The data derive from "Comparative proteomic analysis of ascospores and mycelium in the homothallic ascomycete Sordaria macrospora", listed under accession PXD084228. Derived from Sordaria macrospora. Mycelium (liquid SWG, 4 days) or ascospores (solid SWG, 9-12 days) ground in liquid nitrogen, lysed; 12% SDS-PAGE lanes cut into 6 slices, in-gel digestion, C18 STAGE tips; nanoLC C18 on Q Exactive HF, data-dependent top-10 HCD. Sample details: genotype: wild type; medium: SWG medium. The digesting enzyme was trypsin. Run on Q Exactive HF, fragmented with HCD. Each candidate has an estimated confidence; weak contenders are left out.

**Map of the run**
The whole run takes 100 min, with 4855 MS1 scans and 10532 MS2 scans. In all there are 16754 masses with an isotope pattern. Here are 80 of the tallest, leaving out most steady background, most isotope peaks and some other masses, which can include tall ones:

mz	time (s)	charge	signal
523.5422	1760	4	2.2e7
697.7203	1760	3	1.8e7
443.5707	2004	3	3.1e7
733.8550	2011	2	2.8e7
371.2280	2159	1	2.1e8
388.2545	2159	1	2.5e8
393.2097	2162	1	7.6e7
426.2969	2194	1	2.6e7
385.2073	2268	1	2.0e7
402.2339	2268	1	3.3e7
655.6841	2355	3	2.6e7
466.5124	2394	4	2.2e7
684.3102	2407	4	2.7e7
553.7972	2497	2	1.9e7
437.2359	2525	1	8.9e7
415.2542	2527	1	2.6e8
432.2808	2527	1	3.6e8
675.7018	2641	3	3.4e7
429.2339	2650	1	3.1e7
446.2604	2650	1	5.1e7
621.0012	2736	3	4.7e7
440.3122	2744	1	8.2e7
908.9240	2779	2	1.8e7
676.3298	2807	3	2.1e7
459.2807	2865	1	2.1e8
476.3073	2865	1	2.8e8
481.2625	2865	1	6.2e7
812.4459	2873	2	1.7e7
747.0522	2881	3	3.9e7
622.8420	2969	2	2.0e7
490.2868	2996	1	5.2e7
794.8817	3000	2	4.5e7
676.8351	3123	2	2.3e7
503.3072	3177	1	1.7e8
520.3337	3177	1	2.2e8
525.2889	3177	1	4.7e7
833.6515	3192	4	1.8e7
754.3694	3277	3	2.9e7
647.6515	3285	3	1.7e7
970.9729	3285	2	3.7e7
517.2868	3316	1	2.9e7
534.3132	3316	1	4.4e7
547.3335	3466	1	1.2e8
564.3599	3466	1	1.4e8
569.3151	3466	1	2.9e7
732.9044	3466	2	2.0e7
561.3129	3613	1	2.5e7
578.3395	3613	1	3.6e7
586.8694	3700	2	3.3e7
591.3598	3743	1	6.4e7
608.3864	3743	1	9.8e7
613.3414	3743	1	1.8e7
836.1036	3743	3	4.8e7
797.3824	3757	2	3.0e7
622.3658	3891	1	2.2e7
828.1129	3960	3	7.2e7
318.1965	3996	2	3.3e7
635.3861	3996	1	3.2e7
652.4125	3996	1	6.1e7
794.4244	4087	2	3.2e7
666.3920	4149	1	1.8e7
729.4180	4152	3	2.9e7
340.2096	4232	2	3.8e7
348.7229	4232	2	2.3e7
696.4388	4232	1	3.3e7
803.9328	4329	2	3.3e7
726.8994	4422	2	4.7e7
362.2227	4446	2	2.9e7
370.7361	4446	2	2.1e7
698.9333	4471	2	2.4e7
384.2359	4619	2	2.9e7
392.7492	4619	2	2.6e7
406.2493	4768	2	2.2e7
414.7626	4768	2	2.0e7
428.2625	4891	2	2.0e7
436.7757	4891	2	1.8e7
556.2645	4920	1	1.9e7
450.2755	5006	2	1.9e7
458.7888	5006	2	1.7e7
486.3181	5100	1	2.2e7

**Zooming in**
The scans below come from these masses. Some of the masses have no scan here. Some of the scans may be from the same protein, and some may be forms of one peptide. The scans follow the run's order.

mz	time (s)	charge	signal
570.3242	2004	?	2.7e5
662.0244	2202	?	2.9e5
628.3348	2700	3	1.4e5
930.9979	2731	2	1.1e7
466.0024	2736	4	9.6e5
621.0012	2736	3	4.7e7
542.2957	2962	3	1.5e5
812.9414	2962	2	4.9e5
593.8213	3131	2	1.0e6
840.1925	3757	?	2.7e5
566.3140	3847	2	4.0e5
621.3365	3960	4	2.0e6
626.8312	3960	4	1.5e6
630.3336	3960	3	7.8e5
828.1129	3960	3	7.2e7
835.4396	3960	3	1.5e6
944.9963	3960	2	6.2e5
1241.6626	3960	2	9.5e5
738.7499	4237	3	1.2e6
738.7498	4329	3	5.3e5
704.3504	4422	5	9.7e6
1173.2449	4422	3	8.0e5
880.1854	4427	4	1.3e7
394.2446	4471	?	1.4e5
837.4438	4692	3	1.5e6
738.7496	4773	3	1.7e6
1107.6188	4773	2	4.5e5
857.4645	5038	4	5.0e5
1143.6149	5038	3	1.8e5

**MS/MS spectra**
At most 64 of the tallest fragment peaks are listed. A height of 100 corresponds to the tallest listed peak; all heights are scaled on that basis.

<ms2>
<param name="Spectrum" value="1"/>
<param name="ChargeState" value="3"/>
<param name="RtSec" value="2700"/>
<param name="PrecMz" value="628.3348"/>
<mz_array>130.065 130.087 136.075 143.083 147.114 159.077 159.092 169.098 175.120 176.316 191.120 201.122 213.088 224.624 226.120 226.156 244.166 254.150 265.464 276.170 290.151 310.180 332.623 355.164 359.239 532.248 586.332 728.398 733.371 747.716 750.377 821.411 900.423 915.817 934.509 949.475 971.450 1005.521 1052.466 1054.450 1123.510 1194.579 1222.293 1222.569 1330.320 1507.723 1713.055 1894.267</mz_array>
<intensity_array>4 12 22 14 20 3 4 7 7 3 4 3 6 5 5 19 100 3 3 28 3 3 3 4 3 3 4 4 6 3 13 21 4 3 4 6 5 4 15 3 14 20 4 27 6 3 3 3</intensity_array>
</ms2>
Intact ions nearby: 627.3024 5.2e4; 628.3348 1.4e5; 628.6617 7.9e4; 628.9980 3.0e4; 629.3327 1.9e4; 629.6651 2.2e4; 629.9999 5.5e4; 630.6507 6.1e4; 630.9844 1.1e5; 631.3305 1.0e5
Annotated peaks: [(147.114, "y1 +K"), (244.166, "y2 +P"), (750.377, "y8"), (821.411, "y9 +A"), (934.509, "y10 +I"), (1005.521, "y11 +A"), (733.371, "y15++"), (143.083, "b2 +AA"), (290.151, "b3 +F"), (586.332, "b6 +KPA"), (949.475, "b9 +YEA"), (130.087, "y1-NH3"), (226.156, "y2-H2O"), (169.098, "PA internal"), (276.170, "FK internal"), (136.075, "immonium Y")]
Best candidate: AAFKPAYEAIAAAGDAVPK with a sodium ion in place of a proton (+21.982 Da) (unlocalised) 0.90

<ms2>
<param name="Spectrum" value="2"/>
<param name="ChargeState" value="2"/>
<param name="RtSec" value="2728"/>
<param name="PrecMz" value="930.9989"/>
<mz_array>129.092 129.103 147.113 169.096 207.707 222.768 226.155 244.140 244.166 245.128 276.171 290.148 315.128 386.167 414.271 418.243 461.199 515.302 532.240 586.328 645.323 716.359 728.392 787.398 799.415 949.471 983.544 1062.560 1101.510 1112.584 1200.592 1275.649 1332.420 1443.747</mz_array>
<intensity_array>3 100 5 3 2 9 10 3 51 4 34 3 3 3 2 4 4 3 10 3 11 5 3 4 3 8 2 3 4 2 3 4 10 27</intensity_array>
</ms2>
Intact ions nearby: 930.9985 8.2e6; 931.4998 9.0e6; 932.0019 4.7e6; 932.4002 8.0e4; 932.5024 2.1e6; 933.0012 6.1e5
Against scan 1, the neutral mass is about 22.00 Da lighter. The peaks in common include that scan's b3, b6, b9, y1 and y2. Moved by the same mass: scan 1's y8 to 728.392, y9 to 799.415, y11 to 983.544.
Annotated peaks: [(147.113, "y1 +K"), (244.166, "y2 +P"), (414.271, "y4 +AV"), (728.392, "y8"), (799.415, "y9 +A"), (983.544, "y11 +AI"), (1112.584, "y12 +E"), (1443.747, "y15 +PAY"), (290.148, "b3 +AAF"), (418.243, "b4 +K"), (515.302, "b5 +P"), (586.328, "b6 +A"), (949.471, "b9 +YEA"), (1062.560, "b10 +I"), (1275.649, "b13 +AAA"), (129.103, "y1-H2O"), (226.155, "y2-H2O"), (315.128, "AAGD internal"), (461.199, "PAYE internal"), (532.240, "PAYEA internal"), (645.323, "PAYEAI internal")]
Best candidate: AAFKPAYEAIAAAGDAVPK 0.99

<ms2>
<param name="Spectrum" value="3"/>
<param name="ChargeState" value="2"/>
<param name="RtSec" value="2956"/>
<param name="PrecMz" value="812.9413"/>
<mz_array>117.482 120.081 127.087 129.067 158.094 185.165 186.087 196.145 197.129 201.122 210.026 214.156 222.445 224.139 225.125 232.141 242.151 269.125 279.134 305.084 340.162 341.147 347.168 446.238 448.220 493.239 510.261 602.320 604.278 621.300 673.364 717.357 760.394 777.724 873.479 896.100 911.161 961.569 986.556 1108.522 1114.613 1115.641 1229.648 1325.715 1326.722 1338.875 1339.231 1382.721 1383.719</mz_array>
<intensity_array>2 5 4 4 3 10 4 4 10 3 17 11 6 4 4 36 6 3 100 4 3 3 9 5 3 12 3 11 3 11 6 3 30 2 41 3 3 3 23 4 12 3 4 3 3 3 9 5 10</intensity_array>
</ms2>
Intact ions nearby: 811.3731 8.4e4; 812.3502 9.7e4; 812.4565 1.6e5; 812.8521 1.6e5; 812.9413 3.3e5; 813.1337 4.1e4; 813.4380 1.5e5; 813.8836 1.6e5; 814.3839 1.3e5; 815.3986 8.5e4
Annotated peaks: [(232.141, "y2 +GR"), (347.168, "y3 +D"), (446.238, "y4 +V"), (602.320, "y6 +GV"), (673.364, "y7 +A"), (760.394, "y8 +S"), (873.479, "y9 +L"), (986.556, "y10 +I"), (1114.613, "y11 +Q"), (1229.648, "y12 +N(deam)"), (1326.722, "y13 +P"), (1383.719, "y14 +G"), (242.151, "b2 +QL"), (158.094, "y1-NH3"), (224.139, "b2-H2O"), (225.125, "b2-NH3"), (493.239, "b5-H2O"), (621.300, "b6-H2O"), (214.156, "a2"), (129.067, "AG internal"), (201.122, "LS internal"), (341.147, "PN(deam)Q internal")]
Best candidate: QLGPN(deam)QILSAGVVDGR 0.90; or QLGPNQILSAGVVDGR picked at isotope +1 0.05
Deamidation and a 13C precursor both add about 1 Da.

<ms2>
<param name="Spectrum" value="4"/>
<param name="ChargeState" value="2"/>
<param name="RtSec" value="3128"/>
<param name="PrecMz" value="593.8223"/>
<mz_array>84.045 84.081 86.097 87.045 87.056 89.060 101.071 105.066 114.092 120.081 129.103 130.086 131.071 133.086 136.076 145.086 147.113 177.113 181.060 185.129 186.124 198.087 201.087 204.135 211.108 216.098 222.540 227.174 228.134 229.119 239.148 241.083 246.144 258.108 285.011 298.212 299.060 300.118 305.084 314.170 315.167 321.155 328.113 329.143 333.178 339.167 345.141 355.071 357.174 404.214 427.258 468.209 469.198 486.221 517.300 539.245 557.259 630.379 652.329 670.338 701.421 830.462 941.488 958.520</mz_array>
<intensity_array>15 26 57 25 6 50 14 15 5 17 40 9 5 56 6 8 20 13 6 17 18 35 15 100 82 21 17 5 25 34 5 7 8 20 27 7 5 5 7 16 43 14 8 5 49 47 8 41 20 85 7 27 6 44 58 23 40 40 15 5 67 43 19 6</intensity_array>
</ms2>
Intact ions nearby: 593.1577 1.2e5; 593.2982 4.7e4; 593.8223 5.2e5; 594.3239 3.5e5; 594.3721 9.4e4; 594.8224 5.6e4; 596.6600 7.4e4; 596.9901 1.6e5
Annotated peaks: [(147.113, "y1 +K"), (204.135, "y2 +G"), (333.178, "y3 +E"), (404.214, "y4 +A"), (517.300, "y5 +L"), (630.379, "y6 +L"), (701.421, "y7 +A"), (830.462, "y8 +E"), (958.520, "y9 +Q"), (229.119, "b2 +(fo)-IS"), (357.174, "b3 +Q"), (486.221, "b4 +E"), (557.259, "b5 +A"), (670.338, "b6 +L"), (129.103, "y1-H2O"), (130.086, "y1-NH3"), (186.124, "y2-H2O"), (315.167, "y3-H2O"), (941.488, "y9-NH3"), (211.108, "b2-H2O"), (339.167, "b3-H2O"), (468.209, "b4-H2O"), (469.198, "b4-NH3"), (539.245, "b5-H2O"), (652.329, "b6-H2O"), (114.092, "a1"), (185.129, "AL internal"), (198.087, "SQ-H2O internal"), (201.087, "EA internal"), (216.098, "SQ internal"), (227.174, "LL internal"), (258.108, "QE internal"), (298.212, "ALL internal"), (314.170, "EAL internal"), (329.143, "QEA internal"), (345.141, "SQE internal"), (427.258, "EALL internal"), (84.045, "immonium E-H2O"), (84.081, "immonium K-NH3"), (86.097, "immonium L/I"), (101.071, "immonium Q")]
Best candidate: (fo)-ISQEALLAEGK 0.90

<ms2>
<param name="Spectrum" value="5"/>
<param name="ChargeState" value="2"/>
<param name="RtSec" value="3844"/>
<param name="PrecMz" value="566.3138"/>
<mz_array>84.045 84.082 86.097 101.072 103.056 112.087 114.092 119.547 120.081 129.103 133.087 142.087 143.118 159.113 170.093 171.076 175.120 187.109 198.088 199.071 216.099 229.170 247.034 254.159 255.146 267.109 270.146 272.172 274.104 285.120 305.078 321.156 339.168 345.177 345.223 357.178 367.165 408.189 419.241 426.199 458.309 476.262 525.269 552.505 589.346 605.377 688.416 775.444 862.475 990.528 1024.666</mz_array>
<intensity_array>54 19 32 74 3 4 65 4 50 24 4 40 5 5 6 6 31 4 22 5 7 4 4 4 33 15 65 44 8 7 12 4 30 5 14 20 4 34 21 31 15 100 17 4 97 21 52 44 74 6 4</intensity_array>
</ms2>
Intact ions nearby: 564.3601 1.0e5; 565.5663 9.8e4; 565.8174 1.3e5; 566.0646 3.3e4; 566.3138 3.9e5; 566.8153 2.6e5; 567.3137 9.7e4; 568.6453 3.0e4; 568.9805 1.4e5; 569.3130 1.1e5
Annotated peaks: [(175.120, "y1 +R"), (272.172, "y2 +P"), (419.241, "y3 +F"), (476.262, "y4 +G"), (589.346, "y5 +L"), (688.416, "y6 +V"), (775.444, "y7 +S"), (862.475, "y8 +S"), (142.087, "b1 +(ac)-V"), (270.146, "b2 +Q"), (357.178, "b3 +S"), (254.159, "y2-H2O"), (255.146, "y2-NH3"), (339.168, "b3-H2O"), (426.199, "b4-H2O"), (525.269, "b5-H2O"), (114.092, "a1"), (159.113, "SV-CO internal"), (187.109, "SV internal"), (198.088, "QS-H2O internal"), (216.099, "QS internal"), (84.045, "immonium Q-NH3"), (86.097, "immonium L/I"), (101.072, "immonium Q"), (112.087, "immonium R-NH3"), (120.081, "immonium F")]
Best candidate: (ac)-VQSSVLGFPR 0.99

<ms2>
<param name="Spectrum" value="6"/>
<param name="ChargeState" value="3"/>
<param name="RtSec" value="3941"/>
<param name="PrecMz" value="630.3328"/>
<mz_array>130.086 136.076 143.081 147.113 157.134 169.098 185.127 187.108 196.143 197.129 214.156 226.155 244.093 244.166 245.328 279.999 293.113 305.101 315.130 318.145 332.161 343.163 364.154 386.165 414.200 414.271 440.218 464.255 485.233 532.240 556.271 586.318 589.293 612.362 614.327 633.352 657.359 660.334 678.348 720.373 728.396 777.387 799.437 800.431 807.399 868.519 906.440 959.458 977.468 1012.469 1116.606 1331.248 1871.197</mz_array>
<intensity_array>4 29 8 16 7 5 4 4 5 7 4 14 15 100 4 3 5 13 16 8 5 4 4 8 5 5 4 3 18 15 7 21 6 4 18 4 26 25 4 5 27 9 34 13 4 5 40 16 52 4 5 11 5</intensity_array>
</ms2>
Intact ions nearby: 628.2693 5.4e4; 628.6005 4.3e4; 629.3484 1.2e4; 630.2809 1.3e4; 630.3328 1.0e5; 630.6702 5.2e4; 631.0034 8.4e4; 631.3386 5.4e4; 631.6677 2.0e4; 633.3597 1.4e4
Against scan 2, the neutral mass is about 27.99 Da heavier. The peaks in common include scan 2's y1, y2, y4 and y8. Moved by the same mass: that scan's b3 to 318.145, b6 to 614.327, b9 to 977.468.
Annotated peaks: [(147.113, "y1 +K"), (244.166, "y2 +P"), (414.271, "y4 +AV"), (586.318, "y6 +GD"), (657.359, "y7 +A"), (728.396, "y8 +A"), (799.437, "y9 +A"), (318.145, "b3 +(fo)-AAF"), (614.327, "b6 +KPA"), (777.387, "b7 +Y"), (906.440, "b8 +E"), (977.468, "b9 +A"), (130.086, "y1-NH3"), (226.155, "y2-H2O"), (959.458, "b9-H2O"), (143.081, "a2"), (157.134, "AI-CO internal"), (169.098, "PA internal"), (185.127, "AI internal"), (197.129, "VP internal"), (244.093, "AGD internal"), (293.113, "YE internal"), (315.130, "AAGD internal"), (332.161, "PAY internal"), (343.163, "GDAV internal"), (364.154, "AYE internal"), (532.240, "PAYEA internal"), (136.076, "immonium Y")]
Best candidate: (fo)-AAFKPAYEAIAAAGDAVPK 0.90

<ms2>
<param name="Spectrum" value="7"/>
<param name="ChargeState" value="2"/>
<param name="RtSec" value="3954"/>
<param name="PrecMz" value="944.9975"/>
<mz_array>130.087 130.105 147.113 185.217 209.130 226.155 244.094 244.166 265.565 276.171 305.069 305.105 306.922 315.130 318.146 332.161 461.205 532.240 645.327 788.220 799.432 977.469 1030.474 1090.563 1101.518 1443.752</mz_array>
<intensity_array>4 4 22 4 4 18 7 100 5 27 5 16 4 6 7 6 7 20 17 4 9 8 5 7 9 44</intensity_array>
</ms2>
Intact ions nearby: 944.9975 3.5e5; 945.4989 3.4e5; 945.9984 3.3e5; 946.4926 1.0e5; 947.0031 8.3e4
Annotated peaks: [(147.113, "y1 +K"), (244.166, "y2 +P"), (799.432, "y9"), (1443.752, "y15"), (318.146, "b3 +(fo)-AAF"), (977.469, "b9"), (1090.563, "b10 +I"), (130.087, "y1-NH3"), (226.155, "y2-H2O"), (244.094, "AGD internal"), (276.171, "FK internal"), (315.130, "AAGD internal"), (332.161, "PAY internal"), (461.205, "PAYE internal"), (532.240, "PAYEA internal"), (645.327, "PAYEAI internal")]
Best candidate: (fo)-AAFKPAYEAIAAAGDAVPK 0.35; or other 0.65

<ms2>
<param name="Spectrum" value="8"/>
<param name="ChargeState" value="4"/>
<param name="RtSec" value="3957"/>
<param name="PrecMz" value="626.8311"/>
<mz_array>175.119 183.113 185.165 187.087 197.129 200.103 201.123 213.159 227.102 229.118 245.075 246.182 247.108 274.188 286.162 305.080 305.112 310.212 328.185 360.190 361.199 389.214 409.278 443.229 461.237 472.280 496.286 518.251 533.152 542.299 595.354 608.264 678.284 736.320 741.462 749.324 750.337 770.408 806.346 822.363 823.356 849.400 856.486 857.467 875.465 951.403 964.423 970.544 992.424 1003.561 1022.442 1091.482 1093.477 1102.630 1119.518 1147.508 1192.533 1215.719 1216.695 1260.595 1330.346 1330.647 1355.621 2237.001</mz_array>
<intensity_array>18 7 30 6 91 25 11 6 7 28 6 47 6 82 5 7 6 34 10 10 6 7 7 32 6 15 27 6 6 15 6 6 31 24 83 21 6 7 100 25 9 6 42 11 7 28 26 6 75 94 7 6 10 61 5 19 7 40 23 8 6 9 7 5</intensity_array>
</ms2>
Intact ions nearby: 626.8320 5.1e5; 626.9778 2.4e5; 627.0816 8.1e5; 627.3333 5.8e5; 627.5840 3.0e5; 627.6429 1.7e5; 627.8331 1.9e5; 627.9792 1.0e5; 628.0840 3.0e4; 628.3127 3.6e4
Annotated peaks: [(246.182, "y2 +VK"), (472.280, "y4 +PE"), (741.462, "y6 +LR"), (856.486, "y7 +D"), (1003.561, "y8 +F"), (1102.630, "y9 +V"), (1215.719, "y10 +L"), (200.103, "b3 +AAG"), (608.264, "b7"), (736.320, "b8 +Q"), (849.400, "b9 +I"), (964.423, "b10 +D"), (1093.477, "b11 +E"), (310.212, "PVL internal"), (409.278, "PVLV internal"), (496.286, "LRPE internal")]
Best candidate: AAGAESVQIDEPVLVFDLRPEVK plus a sodium ion in place of a proton (+21.982 Da), site not determined 0.90

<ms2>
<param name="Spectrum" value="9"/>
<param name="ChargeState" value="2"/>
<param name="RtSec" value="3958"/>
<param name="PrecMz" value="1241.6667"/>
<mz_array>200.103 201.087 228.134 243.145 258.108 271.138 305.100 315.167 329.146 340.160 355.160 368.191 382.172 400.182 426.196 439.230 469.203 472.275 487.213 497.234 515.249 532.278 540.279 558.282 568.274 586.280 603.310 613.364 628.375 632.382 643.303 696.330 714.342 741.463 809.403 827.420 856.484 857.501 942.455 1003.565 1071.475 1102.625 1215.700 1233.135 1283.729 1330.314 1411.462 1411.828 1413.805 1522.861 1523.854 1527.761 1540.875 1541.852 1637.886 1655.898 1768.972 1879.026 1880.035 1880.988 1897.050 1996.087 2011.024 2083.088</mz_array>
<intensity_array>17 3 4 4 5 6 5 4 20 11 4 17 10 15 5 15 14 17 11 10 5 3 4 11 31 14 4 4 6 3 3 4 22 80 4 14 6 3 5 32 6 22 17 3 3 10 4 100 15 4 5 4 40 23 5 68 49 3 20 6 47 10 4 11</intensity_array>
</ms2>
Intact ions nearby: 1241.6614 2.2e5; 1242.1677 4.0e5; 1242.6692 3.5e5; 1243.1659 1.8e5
Against scan 8, this peptide measures about 21.98 Da lighter. The peaks in common include scan 8's b3, y4, y6, y7, y8, y9 and y10. Shifted by that mass: that scan's b7 to 586.280, b8 to 714.342, b9 to 827.420, b10 to 942.455.
Annotated peaks: [(472.275, "y4"), (628.375, "y5 +R"), (741.463, "y6 +L"), (856.484, "y7 +D"), (1003.565, "y8 +F"), (1102.625, "y9 +V"), (1215.700, "y10 +L"), (1411.828, "y12 +PV"), (1540.875, "y13 +E"), (1655.898, "y14 +D"), (1768.972, "y15 +I"), (1897.050, "y16 +Q"), (1996.087, "y17 +V"), (200.103, "b3 +AAG"), (271.138, "b4 +A"), (400.182, "b5 +E"), (487.213, "b6 +S"), (586.280, "b7 +V"), (714.342, "b8 +Q"), (827.420, "b9 +I"), (942.455, "b10 +D"), (1071.475, "b11 +E"), (2011.024, "b19"), (1522.861, "y13-H2O"), (1523.854, "y13-NH3"), (1637.886, "y14-H2O"), (1879.026, "y16-H2O"), (1880.035, "y16-NH3"), (382.172, "b5-H2O"), (469.203, "b6-H2O"), (568.274, "b7-H2O"), (696.330, "b8-H2O"), (809.403, "b9-H2O"), (243.145, "a4"), (1233.135, "parent-NH3++"), (201.087, "AE internal"), (228.134, "VQ internal"), (258.108, "GAE internal"), (315.167, "SVQ internal"), (329.146, "AGAE internal")]
Best candidate: AAGAESVQIDEPVLVFDLRPEVK 0.99

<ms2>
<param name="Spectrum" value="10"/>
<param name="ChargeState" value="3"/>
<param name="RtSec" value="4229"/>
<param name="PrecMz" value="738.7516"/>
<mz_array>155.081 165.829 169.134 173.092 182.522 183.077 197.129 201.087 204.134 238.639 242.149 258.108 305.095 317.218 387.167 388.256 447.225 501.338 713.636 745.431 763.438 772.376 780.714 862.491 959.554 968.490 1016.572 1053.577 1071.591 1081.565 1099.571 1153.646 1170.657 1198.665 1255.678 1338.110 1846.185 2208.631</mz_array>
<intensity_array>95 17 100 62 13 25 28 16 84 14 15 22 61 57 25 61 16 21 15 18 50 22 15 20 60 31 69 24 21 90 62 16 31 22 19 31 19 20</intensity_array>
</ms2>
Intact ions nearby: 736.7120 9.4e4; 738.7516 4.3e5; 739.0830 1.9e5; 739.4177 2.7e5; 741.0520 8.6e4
Annotated peaks: [(204.134, "y2 +GK"), (317.218, "y3 +L"), (388.256, "y4 +A"), (501.338, "y5 +L"), (763.438, "y7 +S(fo)F"), (862.491, "y8 +V"), (959.554, "y9 +P"), (1016.572, "y10 +G"), (201.087, "b2 +EA"), (258.108, "b3 +G"), (1099.571, "b10"), (1198.665, "b11 +V"), (1255.678, "b12 +G"), (745.431, "y7-H2O"), (183.077, "b2-H2O"), (387.167, "b4-H2O"), (772.376, "b7-H2O"), (968.490, "b9-H2O"), (1081.565, "b10-H2O"), (173.092, "a2"), (1071.591, "a10"), (1170.657, "a11"), (155.081, "GP internal"), (169.134, "PV-CO internal"), (197.129, "PV internal"), (242.149, "ALG internal"), (447.225, "S(fo)FLA internal")]
Best candidate: EAGFQTRPVLVGPVS(fo)FLALGK 0.90

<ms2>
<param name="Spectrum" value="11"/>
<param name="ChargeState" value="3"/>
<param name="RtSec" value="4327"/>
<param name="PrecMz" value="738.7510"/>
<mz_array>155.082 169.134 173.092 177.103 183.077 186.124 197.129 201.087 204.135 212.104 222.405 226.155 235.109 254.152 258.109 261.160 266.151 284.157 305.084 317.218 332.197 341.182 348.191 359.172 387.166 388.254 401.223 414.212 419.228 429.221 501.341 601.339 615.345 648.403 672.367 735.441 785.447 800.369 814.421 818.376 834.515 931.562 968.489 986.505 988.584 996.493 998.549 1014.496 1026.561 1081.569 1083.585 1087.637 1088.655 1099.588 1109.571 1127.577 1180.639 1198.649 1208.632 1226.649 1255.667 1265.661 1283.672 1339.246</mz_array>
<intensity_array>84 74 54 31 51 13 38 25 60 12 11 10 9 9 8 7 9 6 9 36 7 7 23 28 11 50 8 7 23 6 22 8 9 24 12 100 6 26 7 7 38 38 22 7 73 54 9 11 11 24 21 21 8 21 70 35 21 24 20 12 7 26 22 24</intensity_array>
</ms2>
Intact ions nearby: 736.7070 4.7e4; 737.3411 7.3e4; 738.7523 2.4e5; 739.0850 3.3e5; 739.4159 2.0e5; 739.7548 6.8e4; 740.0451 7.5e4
The same precursor as scan 10, but 2 min later. A modification may sit on another residue here, which would move the fragments between the two sites. Shared peaks include that scan's b2, b3, y2, y3, y4 and y5.
Annotated peaks: [(204.135, "y2 +GK"), (317.218, "y3 +L"), (388.254, "y4 +A"), (501.341, "y5 +L"), (648.403, "y6 +F"), (735.441, "y7 +S"), (834.515, "y8 +V"), (931.562, "y9 +P"), (988.584, "y10 +G"), (1087.637, "y11 +V"), (201.087, "b2 +EA"), (258.109, "b3 +G"), (818.376, "b7"), (1014.496, "b9 +PV"), (1127.577, "b10 +L"), (1226.649, "b11 +V"), (1283.672, "b12 +G"), (186.124, "y2-H2O"), (183.077, "b2-H2O"), (387.166, "b4-H2O"), (800.369, "b7-H2O"), (996.493, "b9-H2O"), (1109.571, "b10-H2O"), (1208.632, "b11-H2O"), (1265.661, "b12-H2O"), (173.092, "a2"), (986.505, "a9"), (1099.588, "a10"), (155.082, "GP internal"), (169.134, "PV-CO internal"), (197.129, "PV internal"), (235.109, "SF internal"), (261.160, "FL internal"), (332.197, "FLA internal"), (341.182, "GPVS internal"), (348.191, "SFL internal"), (414.212, "QT(fo)R internal"), (419.228, "SFLA internal")]
Best candidate: EAGFQT(fo)RPVLVGPVSFLALGK 0.85; or other 0.15

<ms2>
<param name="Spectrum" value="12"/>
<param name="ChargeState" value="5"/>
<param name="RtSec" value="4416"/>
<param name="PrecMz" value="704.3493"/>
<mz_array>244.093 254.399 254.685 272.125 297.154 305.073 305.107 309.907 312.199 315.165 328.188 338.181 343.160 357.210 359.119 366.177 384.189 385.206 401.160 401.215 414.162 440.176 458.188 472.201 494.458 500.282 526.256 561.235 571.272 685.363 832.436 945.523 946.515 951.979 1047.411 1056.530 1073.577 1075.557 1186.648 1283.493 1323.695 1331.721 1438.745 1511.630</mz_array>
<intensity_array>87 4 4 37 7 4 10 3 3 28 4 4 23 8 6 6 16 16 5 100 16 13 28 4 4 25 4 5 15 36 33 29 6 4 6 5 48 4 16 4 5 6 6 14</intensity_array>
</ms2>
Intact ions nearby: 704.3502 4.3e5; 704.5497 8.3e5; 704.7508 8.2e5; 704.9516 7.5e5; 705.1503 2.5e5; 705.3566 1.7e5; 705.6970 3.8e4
Annotated peaks: [(401.215, "y3 +PER"), (500.282, "y4 +V"), (685.363, "y6 +NA"), (832.436, "y7 +F"), (945.523, "y8 +L"), (1073.577, "y9 +Q"), (1186.648, "y10 +I"), (1438.745, "y12 +DH"), (244.093, "b3 +DAG"), (343.160, "b4 +V"), (458.188, "b5 +D"), (571.272, "b6 +I"), (384.189, "y3-NH3"), (440.176, "b5-H2O"), (315.165, "a4"), (272.125, "GVD internal"), (328.188, "VDI internal"), (366.177, "LDH internal"), (385.206, "GVDI internal"), (414.162, "PSND internal"), (561.235, "PSNDF internal")]
Best candidate: DAGVDIIPSNDFAHYDHVLDHIQLFNAVPER 0.90

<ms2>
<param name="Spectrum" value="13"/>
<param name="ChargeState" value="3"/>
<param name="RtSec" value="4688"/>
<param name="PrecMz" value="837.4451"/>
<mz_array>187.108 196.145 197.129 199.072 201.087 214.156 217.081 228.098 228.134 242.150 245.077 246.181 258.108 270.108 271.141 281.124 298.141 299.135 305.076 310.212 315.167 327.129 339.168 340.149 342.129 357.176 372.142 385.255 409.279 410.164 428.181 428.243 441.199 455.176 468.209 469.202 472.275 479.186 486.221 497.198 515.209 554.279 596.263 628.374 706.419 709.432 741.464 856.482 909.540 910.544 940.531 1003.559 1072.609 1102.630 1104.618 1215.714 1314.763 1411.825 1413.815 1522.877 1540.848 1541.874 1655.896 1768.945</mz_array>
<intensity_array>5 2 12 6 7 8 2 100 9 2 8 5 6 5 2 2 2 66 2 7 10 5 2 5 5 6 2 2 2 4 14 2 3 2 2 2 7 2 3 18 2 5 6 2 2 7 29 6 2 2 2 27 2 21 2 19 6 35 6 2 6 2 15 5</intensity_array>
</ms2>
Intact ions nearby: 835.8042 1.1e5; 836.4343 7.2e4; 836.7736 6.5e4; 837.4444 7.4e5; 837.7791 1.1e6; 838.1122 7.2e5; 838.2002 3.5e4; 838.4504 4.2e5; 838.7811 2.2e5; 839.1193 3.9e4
Relative to scan 9, this peptide measures about 27.99 Da heavier. Recurring here: scan 9's y6, y7, y8, y9, y10, y12, y13 and y14. Moved by the same mass: scan 9's b3 to 228.098, b4 to 299.135, b5 to 428.181, b6 to 515.209.
Annotated peaks: [(246.181, "y2 +VK"), (472.275, "y4 +PE"), (628.374, "y5 +R"), (741.464, "y6 +L"), (856.482, "y7 +D"), (1003.559, "y8 +F"), (1102.630, "y9 +V"), (1215.714, "y10 +L"), (1314.763, "y11 +V"), (1411.825, "y12 +P"), (706.419, "y12++"), (1540.848, "y13 +E"), (1655.896, "y14 +D"), (228.098, "b3 +(fo)-AAG"), (299.135, "b4 +A"), (428.181, "b5 +E"), (515.209, "b6 +S"), (1522.877, "y13-H2O"), (281.124, "b4-H2O"), (410.164, "b5-H2O"), (497.198, "b6-H2O"), (596.263, "b7-H2O"), (271.141, "a4"), (187.108, "SV internal"), (197.129, "PV internal"), (199.072, "ES-H2O internal"), (201.087, "AE internal"), (214.156, "QI-CO internal"), (217.081, "ES internal"), (228.134, "VQ internal"), (242.150, "QI internal"), (245.077, "DE internal"), (258.108, "GAE internal"), (310.212, "PVL internal"), (315.167, "SVQ internal"), (342.129, "DEP internal"), (357.176, "QID internal"), (409.279, "PVLV internal"), (441.199, "DEPV internal"), (486.221, "QIDE internal")]
Best candidate: (fo)-AAGAESVQIDEPVLVFDLRPEVK 0.90

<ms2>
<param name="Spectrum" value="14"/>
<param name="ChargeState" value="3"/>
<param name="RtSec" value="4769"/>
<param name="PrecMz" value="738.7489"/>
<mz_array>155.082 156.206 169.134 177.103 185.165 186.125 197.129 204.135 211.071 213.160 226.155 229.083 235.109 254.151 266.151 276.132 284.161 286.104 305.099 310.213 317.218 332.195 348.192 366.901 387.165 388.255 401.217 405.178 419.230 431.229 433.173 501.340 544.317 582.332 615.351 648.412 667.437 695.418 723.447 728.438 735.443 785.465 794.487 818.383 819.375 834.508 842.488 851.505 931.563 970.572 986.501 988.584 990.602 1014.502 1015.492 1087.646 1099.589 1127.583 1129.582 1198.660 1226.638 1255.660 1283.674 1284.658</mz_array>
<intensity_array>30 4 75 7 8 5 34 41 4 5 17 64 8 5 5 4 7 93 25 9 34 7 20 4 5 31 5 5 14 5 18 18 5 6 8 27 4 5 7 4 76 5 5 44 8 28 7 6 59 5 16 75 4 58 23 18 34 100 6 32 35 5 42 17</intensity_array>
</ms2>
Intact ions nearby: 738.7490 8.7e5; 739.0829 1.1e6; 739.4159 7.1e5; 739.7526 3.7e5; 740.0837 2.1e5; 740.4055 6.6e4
Same precursor as scan 11, but 7 min later. A modification may sit on another residue here, which would move the fragments between the two sites. Shared peaks include scan 11's y4, y5, y6, y7, y8, y9, y10 and y11.
Annotated peaks: [(204.135, "y2 +GK"), (317.218, "y3 +L"), (388.255, "y4 +A"), (501.340, "y5 +L"), (648.412, "y6 +F"), (735.443, "y7 +S"), (834.508, "y8 +V"), (931.563, "y9 +P"), (988.584, "y10 +G"), (1087.646, "y11 +V"), (229.083, "b2 +(fo)-EA"), (286.104, "b3 +G"), (433.173, "b4 +F"), (818.383, "b7 +QTR"), (1014.502, "b9 +PV"), (1127.583, "b10 +L"), (1283.674, "b12 +VG"), (186.125, "y2-H2O"), (970.572, "y10-H2O"), (211.071, "b2-H2O"), (405.178, "a4"), (986.501, "a9"), (1099.589, "a10"), (155.082, "GP internal"), (169.134, "PV-CO internal"), (185.165, "VL-CO internal"), (197.129, "PV internal"), (213.160, "VL internal"), (235.109, "SF internal"), (254.151, "VGP internal"), (266.151, "PVS-H2O internal"), (276.132, "FQ internal"), (284.161, "PVS internal"), (310.213, "PVL internal"), (332.195, "FLA internal"), (348.192, "SFL internal"), (419.230, "SFLA internal"), (431.229, "PVSF internal"), (544.317, "PVSFL internal"), (615.351, "PVSFLA internal")]
Best candidate: (fo)-EAGFQTRPVLVGPVSFLALGK 0.90

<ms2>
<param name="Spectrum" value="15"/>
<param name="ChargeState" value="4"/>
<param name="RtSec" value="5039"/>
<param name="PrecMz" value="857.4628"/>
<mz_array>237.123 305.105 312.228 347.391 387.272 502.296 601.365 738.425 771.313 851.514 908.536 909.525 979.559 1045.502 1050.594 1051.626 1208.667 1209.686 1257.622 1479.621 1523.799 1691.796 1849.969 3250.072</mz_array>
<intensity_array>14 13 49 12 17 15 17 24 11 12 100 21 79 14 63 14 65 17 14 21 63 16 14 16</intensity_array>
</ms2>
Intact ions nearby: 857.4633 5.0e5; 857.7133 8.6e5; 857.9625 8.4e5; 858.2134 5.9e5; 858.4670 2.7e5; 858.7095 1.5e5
Annotated peaks: [(387.272, "y3 +LVR"), (502.296, "y4 +D"), (601.365, "y5 +V"), (738.425, "y6 +H"), (851.514, "y7 +L"), (908.536, "y8 +G"), (979.559, "y9 +A"), (1050.594, "y10 +A"), (1208.667, "y12 +SA"), (312.228, "b3 +VIV")]
Best candidate: VIVATYFGDIVHNFDVLPAFSAAAGLHVDLVR 0.90

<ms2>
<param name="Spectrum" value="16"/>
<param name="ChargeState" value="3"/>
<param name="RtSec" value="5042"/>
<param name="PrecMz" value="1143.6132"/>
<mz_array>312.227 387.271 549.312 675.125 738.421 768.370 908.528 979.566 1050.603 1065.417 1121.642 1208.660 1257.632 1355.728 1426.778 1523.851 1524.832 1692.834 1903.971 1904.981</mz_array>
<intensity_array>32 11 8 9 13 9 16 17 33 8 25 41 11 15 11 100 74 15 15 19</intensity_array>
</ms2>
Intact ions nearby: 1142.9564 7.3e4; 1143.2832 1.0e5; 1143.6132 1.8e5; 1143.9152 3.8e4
Annotated peaks: [(387.271, "y3 +LVR"), (738.421, "y6 +HVD"), (908.528, "y8 +GL"), (979.566, "y9 +A"), (1050.603, "y10 +A"), (1121.642, "y11 +A"), (1208.660, "y12 +S"), (1355.728, "y13 +F"), (1426.778, "y14 +A"), (312.227, "b3 +VIV"), (1692.834, "b15"), (1904.981, "b17 +VL")]
Best candidate: VIVATYFGDIVHN(deam)FDVLPAFSAAAGLHVDLVR picked at isotope +1 0.70; or VIVATYFGDIVHNFDVLPAFSAAAGLHVDLVR picked at isotope +2 0.20
Deamidation and a 13C precursor both add about 1 Da.

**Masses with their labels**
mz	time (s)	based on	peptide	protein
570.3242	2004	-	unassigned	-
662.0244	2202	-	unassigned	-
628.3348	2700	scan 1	AAFKPAYEAIAAAGDAVPK with a sodium ion in place of a proton (+21.982 Da) (unlocalised)	5-methyltetrahydropteroyltriglutamate--homocysteine S-methyltransferase (A0A8S8ZWH3)
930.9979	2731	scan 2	AAFKPAYEAIAAAGDAVPK	5-methyltetrahydropteroyltriglutamate--homocysteine S-methyltransferase (A0A8S8ZWH3)
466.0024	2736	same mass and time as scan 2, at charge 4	AAFKPAYEAIAAAGDAVPK	5-methyltetrahydropteroyltriglutamate--homocysteine S-methyltransferase (A0A8S8ZWH3)
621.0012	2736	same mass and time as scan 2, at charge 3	AAFKPAYEAIAAAGDAVPK	5-methyltetrahydropteroyltriglutamate--homocysteine S-methyltransferase (A0A8S8ZWH3)
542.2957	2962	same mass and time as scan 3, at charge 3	QLGPN(deam)QILSAGVVDGR	5-methyltetrahydropteroyltriglutamate--homocysteine S-methyltransferase (A0A8S8ZWH3)
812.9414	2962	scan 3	QLGPN(deam)QILSAGVVDGR	5-methyltetrahydropteroyltriglutamate--homocysteine S-methyltransferase (A0A8S8ZWH3)
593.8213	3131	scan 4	(fo)-ISQEALLAEGK	5-methyltetrahydropteroyltriglutamate--homocysteine S-methyltransferase (A0A8S8ZWH3)
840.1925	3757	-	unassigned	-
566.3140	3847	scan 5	(ac)-VQSSVLGFPR	5-methyltetrahydropteroyltriglutamate--homocysteine S-methyltransferase (A0A8S8ZWH3)
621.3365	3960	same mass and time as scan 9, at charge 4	AAGAESVQIDEPVLVFDLRPEVK	5-methyltetrahydropteroyltriglutamate--homocysteine S-methyltransferase (A0A8S8ZWH3)
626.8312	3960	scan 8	AAGAESVQIDEPVLVFDLRPEVK plus a sodium ion in place of a proton (+21.982 Da), site not determined	5-methyltetrahydropteroyltriglutamate--homocysteine S-methyltransferase (A0A8S8ZWH3)
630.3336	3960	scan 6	(fo)-AAFKPAYEAIAAAGDAVPK	5-methyltetrahydropteroyltriglutamate--homocysteine S-methyltransferase (A0A8S8ZWH3)
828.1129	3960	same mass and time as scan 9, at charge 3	AAGAESVQIDEPVLVFDLRPEVK	5-methyltetrahydropteroyltriglutamate--homocysteine S-methyltransferase (A0A8S8ZWH3)
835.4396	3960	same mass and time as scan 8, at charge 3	AAGAESVQIDEPVLVFDLRPEVK + a sodium ion in place of a proton (+21.982 Da) (site open)	5-methyltetrahydropteroyltriglutamate--homocysteine S-methyltransferase (A0A8S8ZWH3)
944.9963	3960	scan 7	(fo)-AAFKPAYEAIAAAGDAVPK (only a guess)	5-methyltetrahydropteroyltriglutamate--homocysteine S-methyltransferase (A0A8S8ZWH3), if the peptide is right
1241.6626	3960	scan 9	AAGAESVQIDEPVLVFDLRPEVK	5-methyltetrahydropteroyltriglutamate--homocysteine S-methyltransferase (A0A8S8ZWH3)
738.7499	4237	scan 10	EAGFQTRPVLVGPVS(fo)FLALGK	5-methyltetrahydropteroyltriglutamate--homocysteine S-methyltransferase (A0A8S8ZWH3)
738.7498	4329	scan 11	EAGFQT(fo)RPVLVGPVSFLALGK	5-methyltetrahydropteroyltriglutamate--homocysteine S-methyltransferase (A0A8S8ZWH3)
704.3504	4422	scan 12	DAGVDIIPSNDFAHYDHVLDHIQLFNAVPER	5-methyltetrahydropteroyltriglutamate--homocysteine S-methyltransferase (A0A8S8ZWH3)
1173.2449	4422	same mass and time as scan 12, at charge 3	DAGVDIIPSNDFAHYDHVLDHIQLFNAVPER	5-methyltetrahydropteroyltriglutamate--homocysteine S-methyltransferase (A0A8S8ZWH3)
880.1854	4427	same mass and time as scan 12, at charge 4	DAGVDIIPSNDFAHYDHVLDHIQLFNAVPER	5-methyltetrahydropteroyltriglutamate--homocysteine S-methyltransferase (A0A8S8ZWH3)
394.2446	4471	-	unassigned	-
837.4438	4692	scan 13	(fo)-AAGAESVQIDEPVLVFDLRPEVK	5-methyltetrahydropteroyltriglutamate--homocysteine S-methyltransferase (A0A8S8ZWH3)
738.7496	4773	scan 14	(fo)-EAGFQTRPVLVGPVSFLALGK	5-methyltetrahydropteroyltriglutamate--homocysteine S-methyltransferase (A0A8S8ZWH3)
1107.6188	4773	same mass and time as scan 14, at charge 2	(fo)-EAGFQTRPVLVGPVSFLALGK	5-methyltetrahydropteroyltriglutamate--homocysteine S-methyltransferase (A0A8S8ZWH3)
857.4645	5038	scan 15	VIVATYFGDIVHNFDVLPAFSAAAGLHVDLVR	5-methyltetrahydropteroyltriglutamate--homocysteine S-methyltransferase (A0A8S8ZWH3)
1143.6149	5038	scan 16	VIVATYFGDIVHN(deam)FDVLPAFSAAAGLHVDLVR picked at isotope +1 (uncertain)	5-methyltetrahydropteroyltriglutamate--homocysteine S-methyltransferase (A0A8S8ZWH3)

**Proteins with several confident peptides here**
- Scans 1, 2, 3, 4, 5, 6, 8, 9, 10, 11, 12, 13, 14, 15 and 16: 8 peptides of 5-methyltetrahydropteroyltriglutamate--homocysteine S-methyltransferase (SMACR_05345, A0A8S8ZWH3). These scans cover residues 2-11, 30-40, 52-82, 151-171, 200-273 and 284-299 of its 769 residues. Scan 7 may belong here too.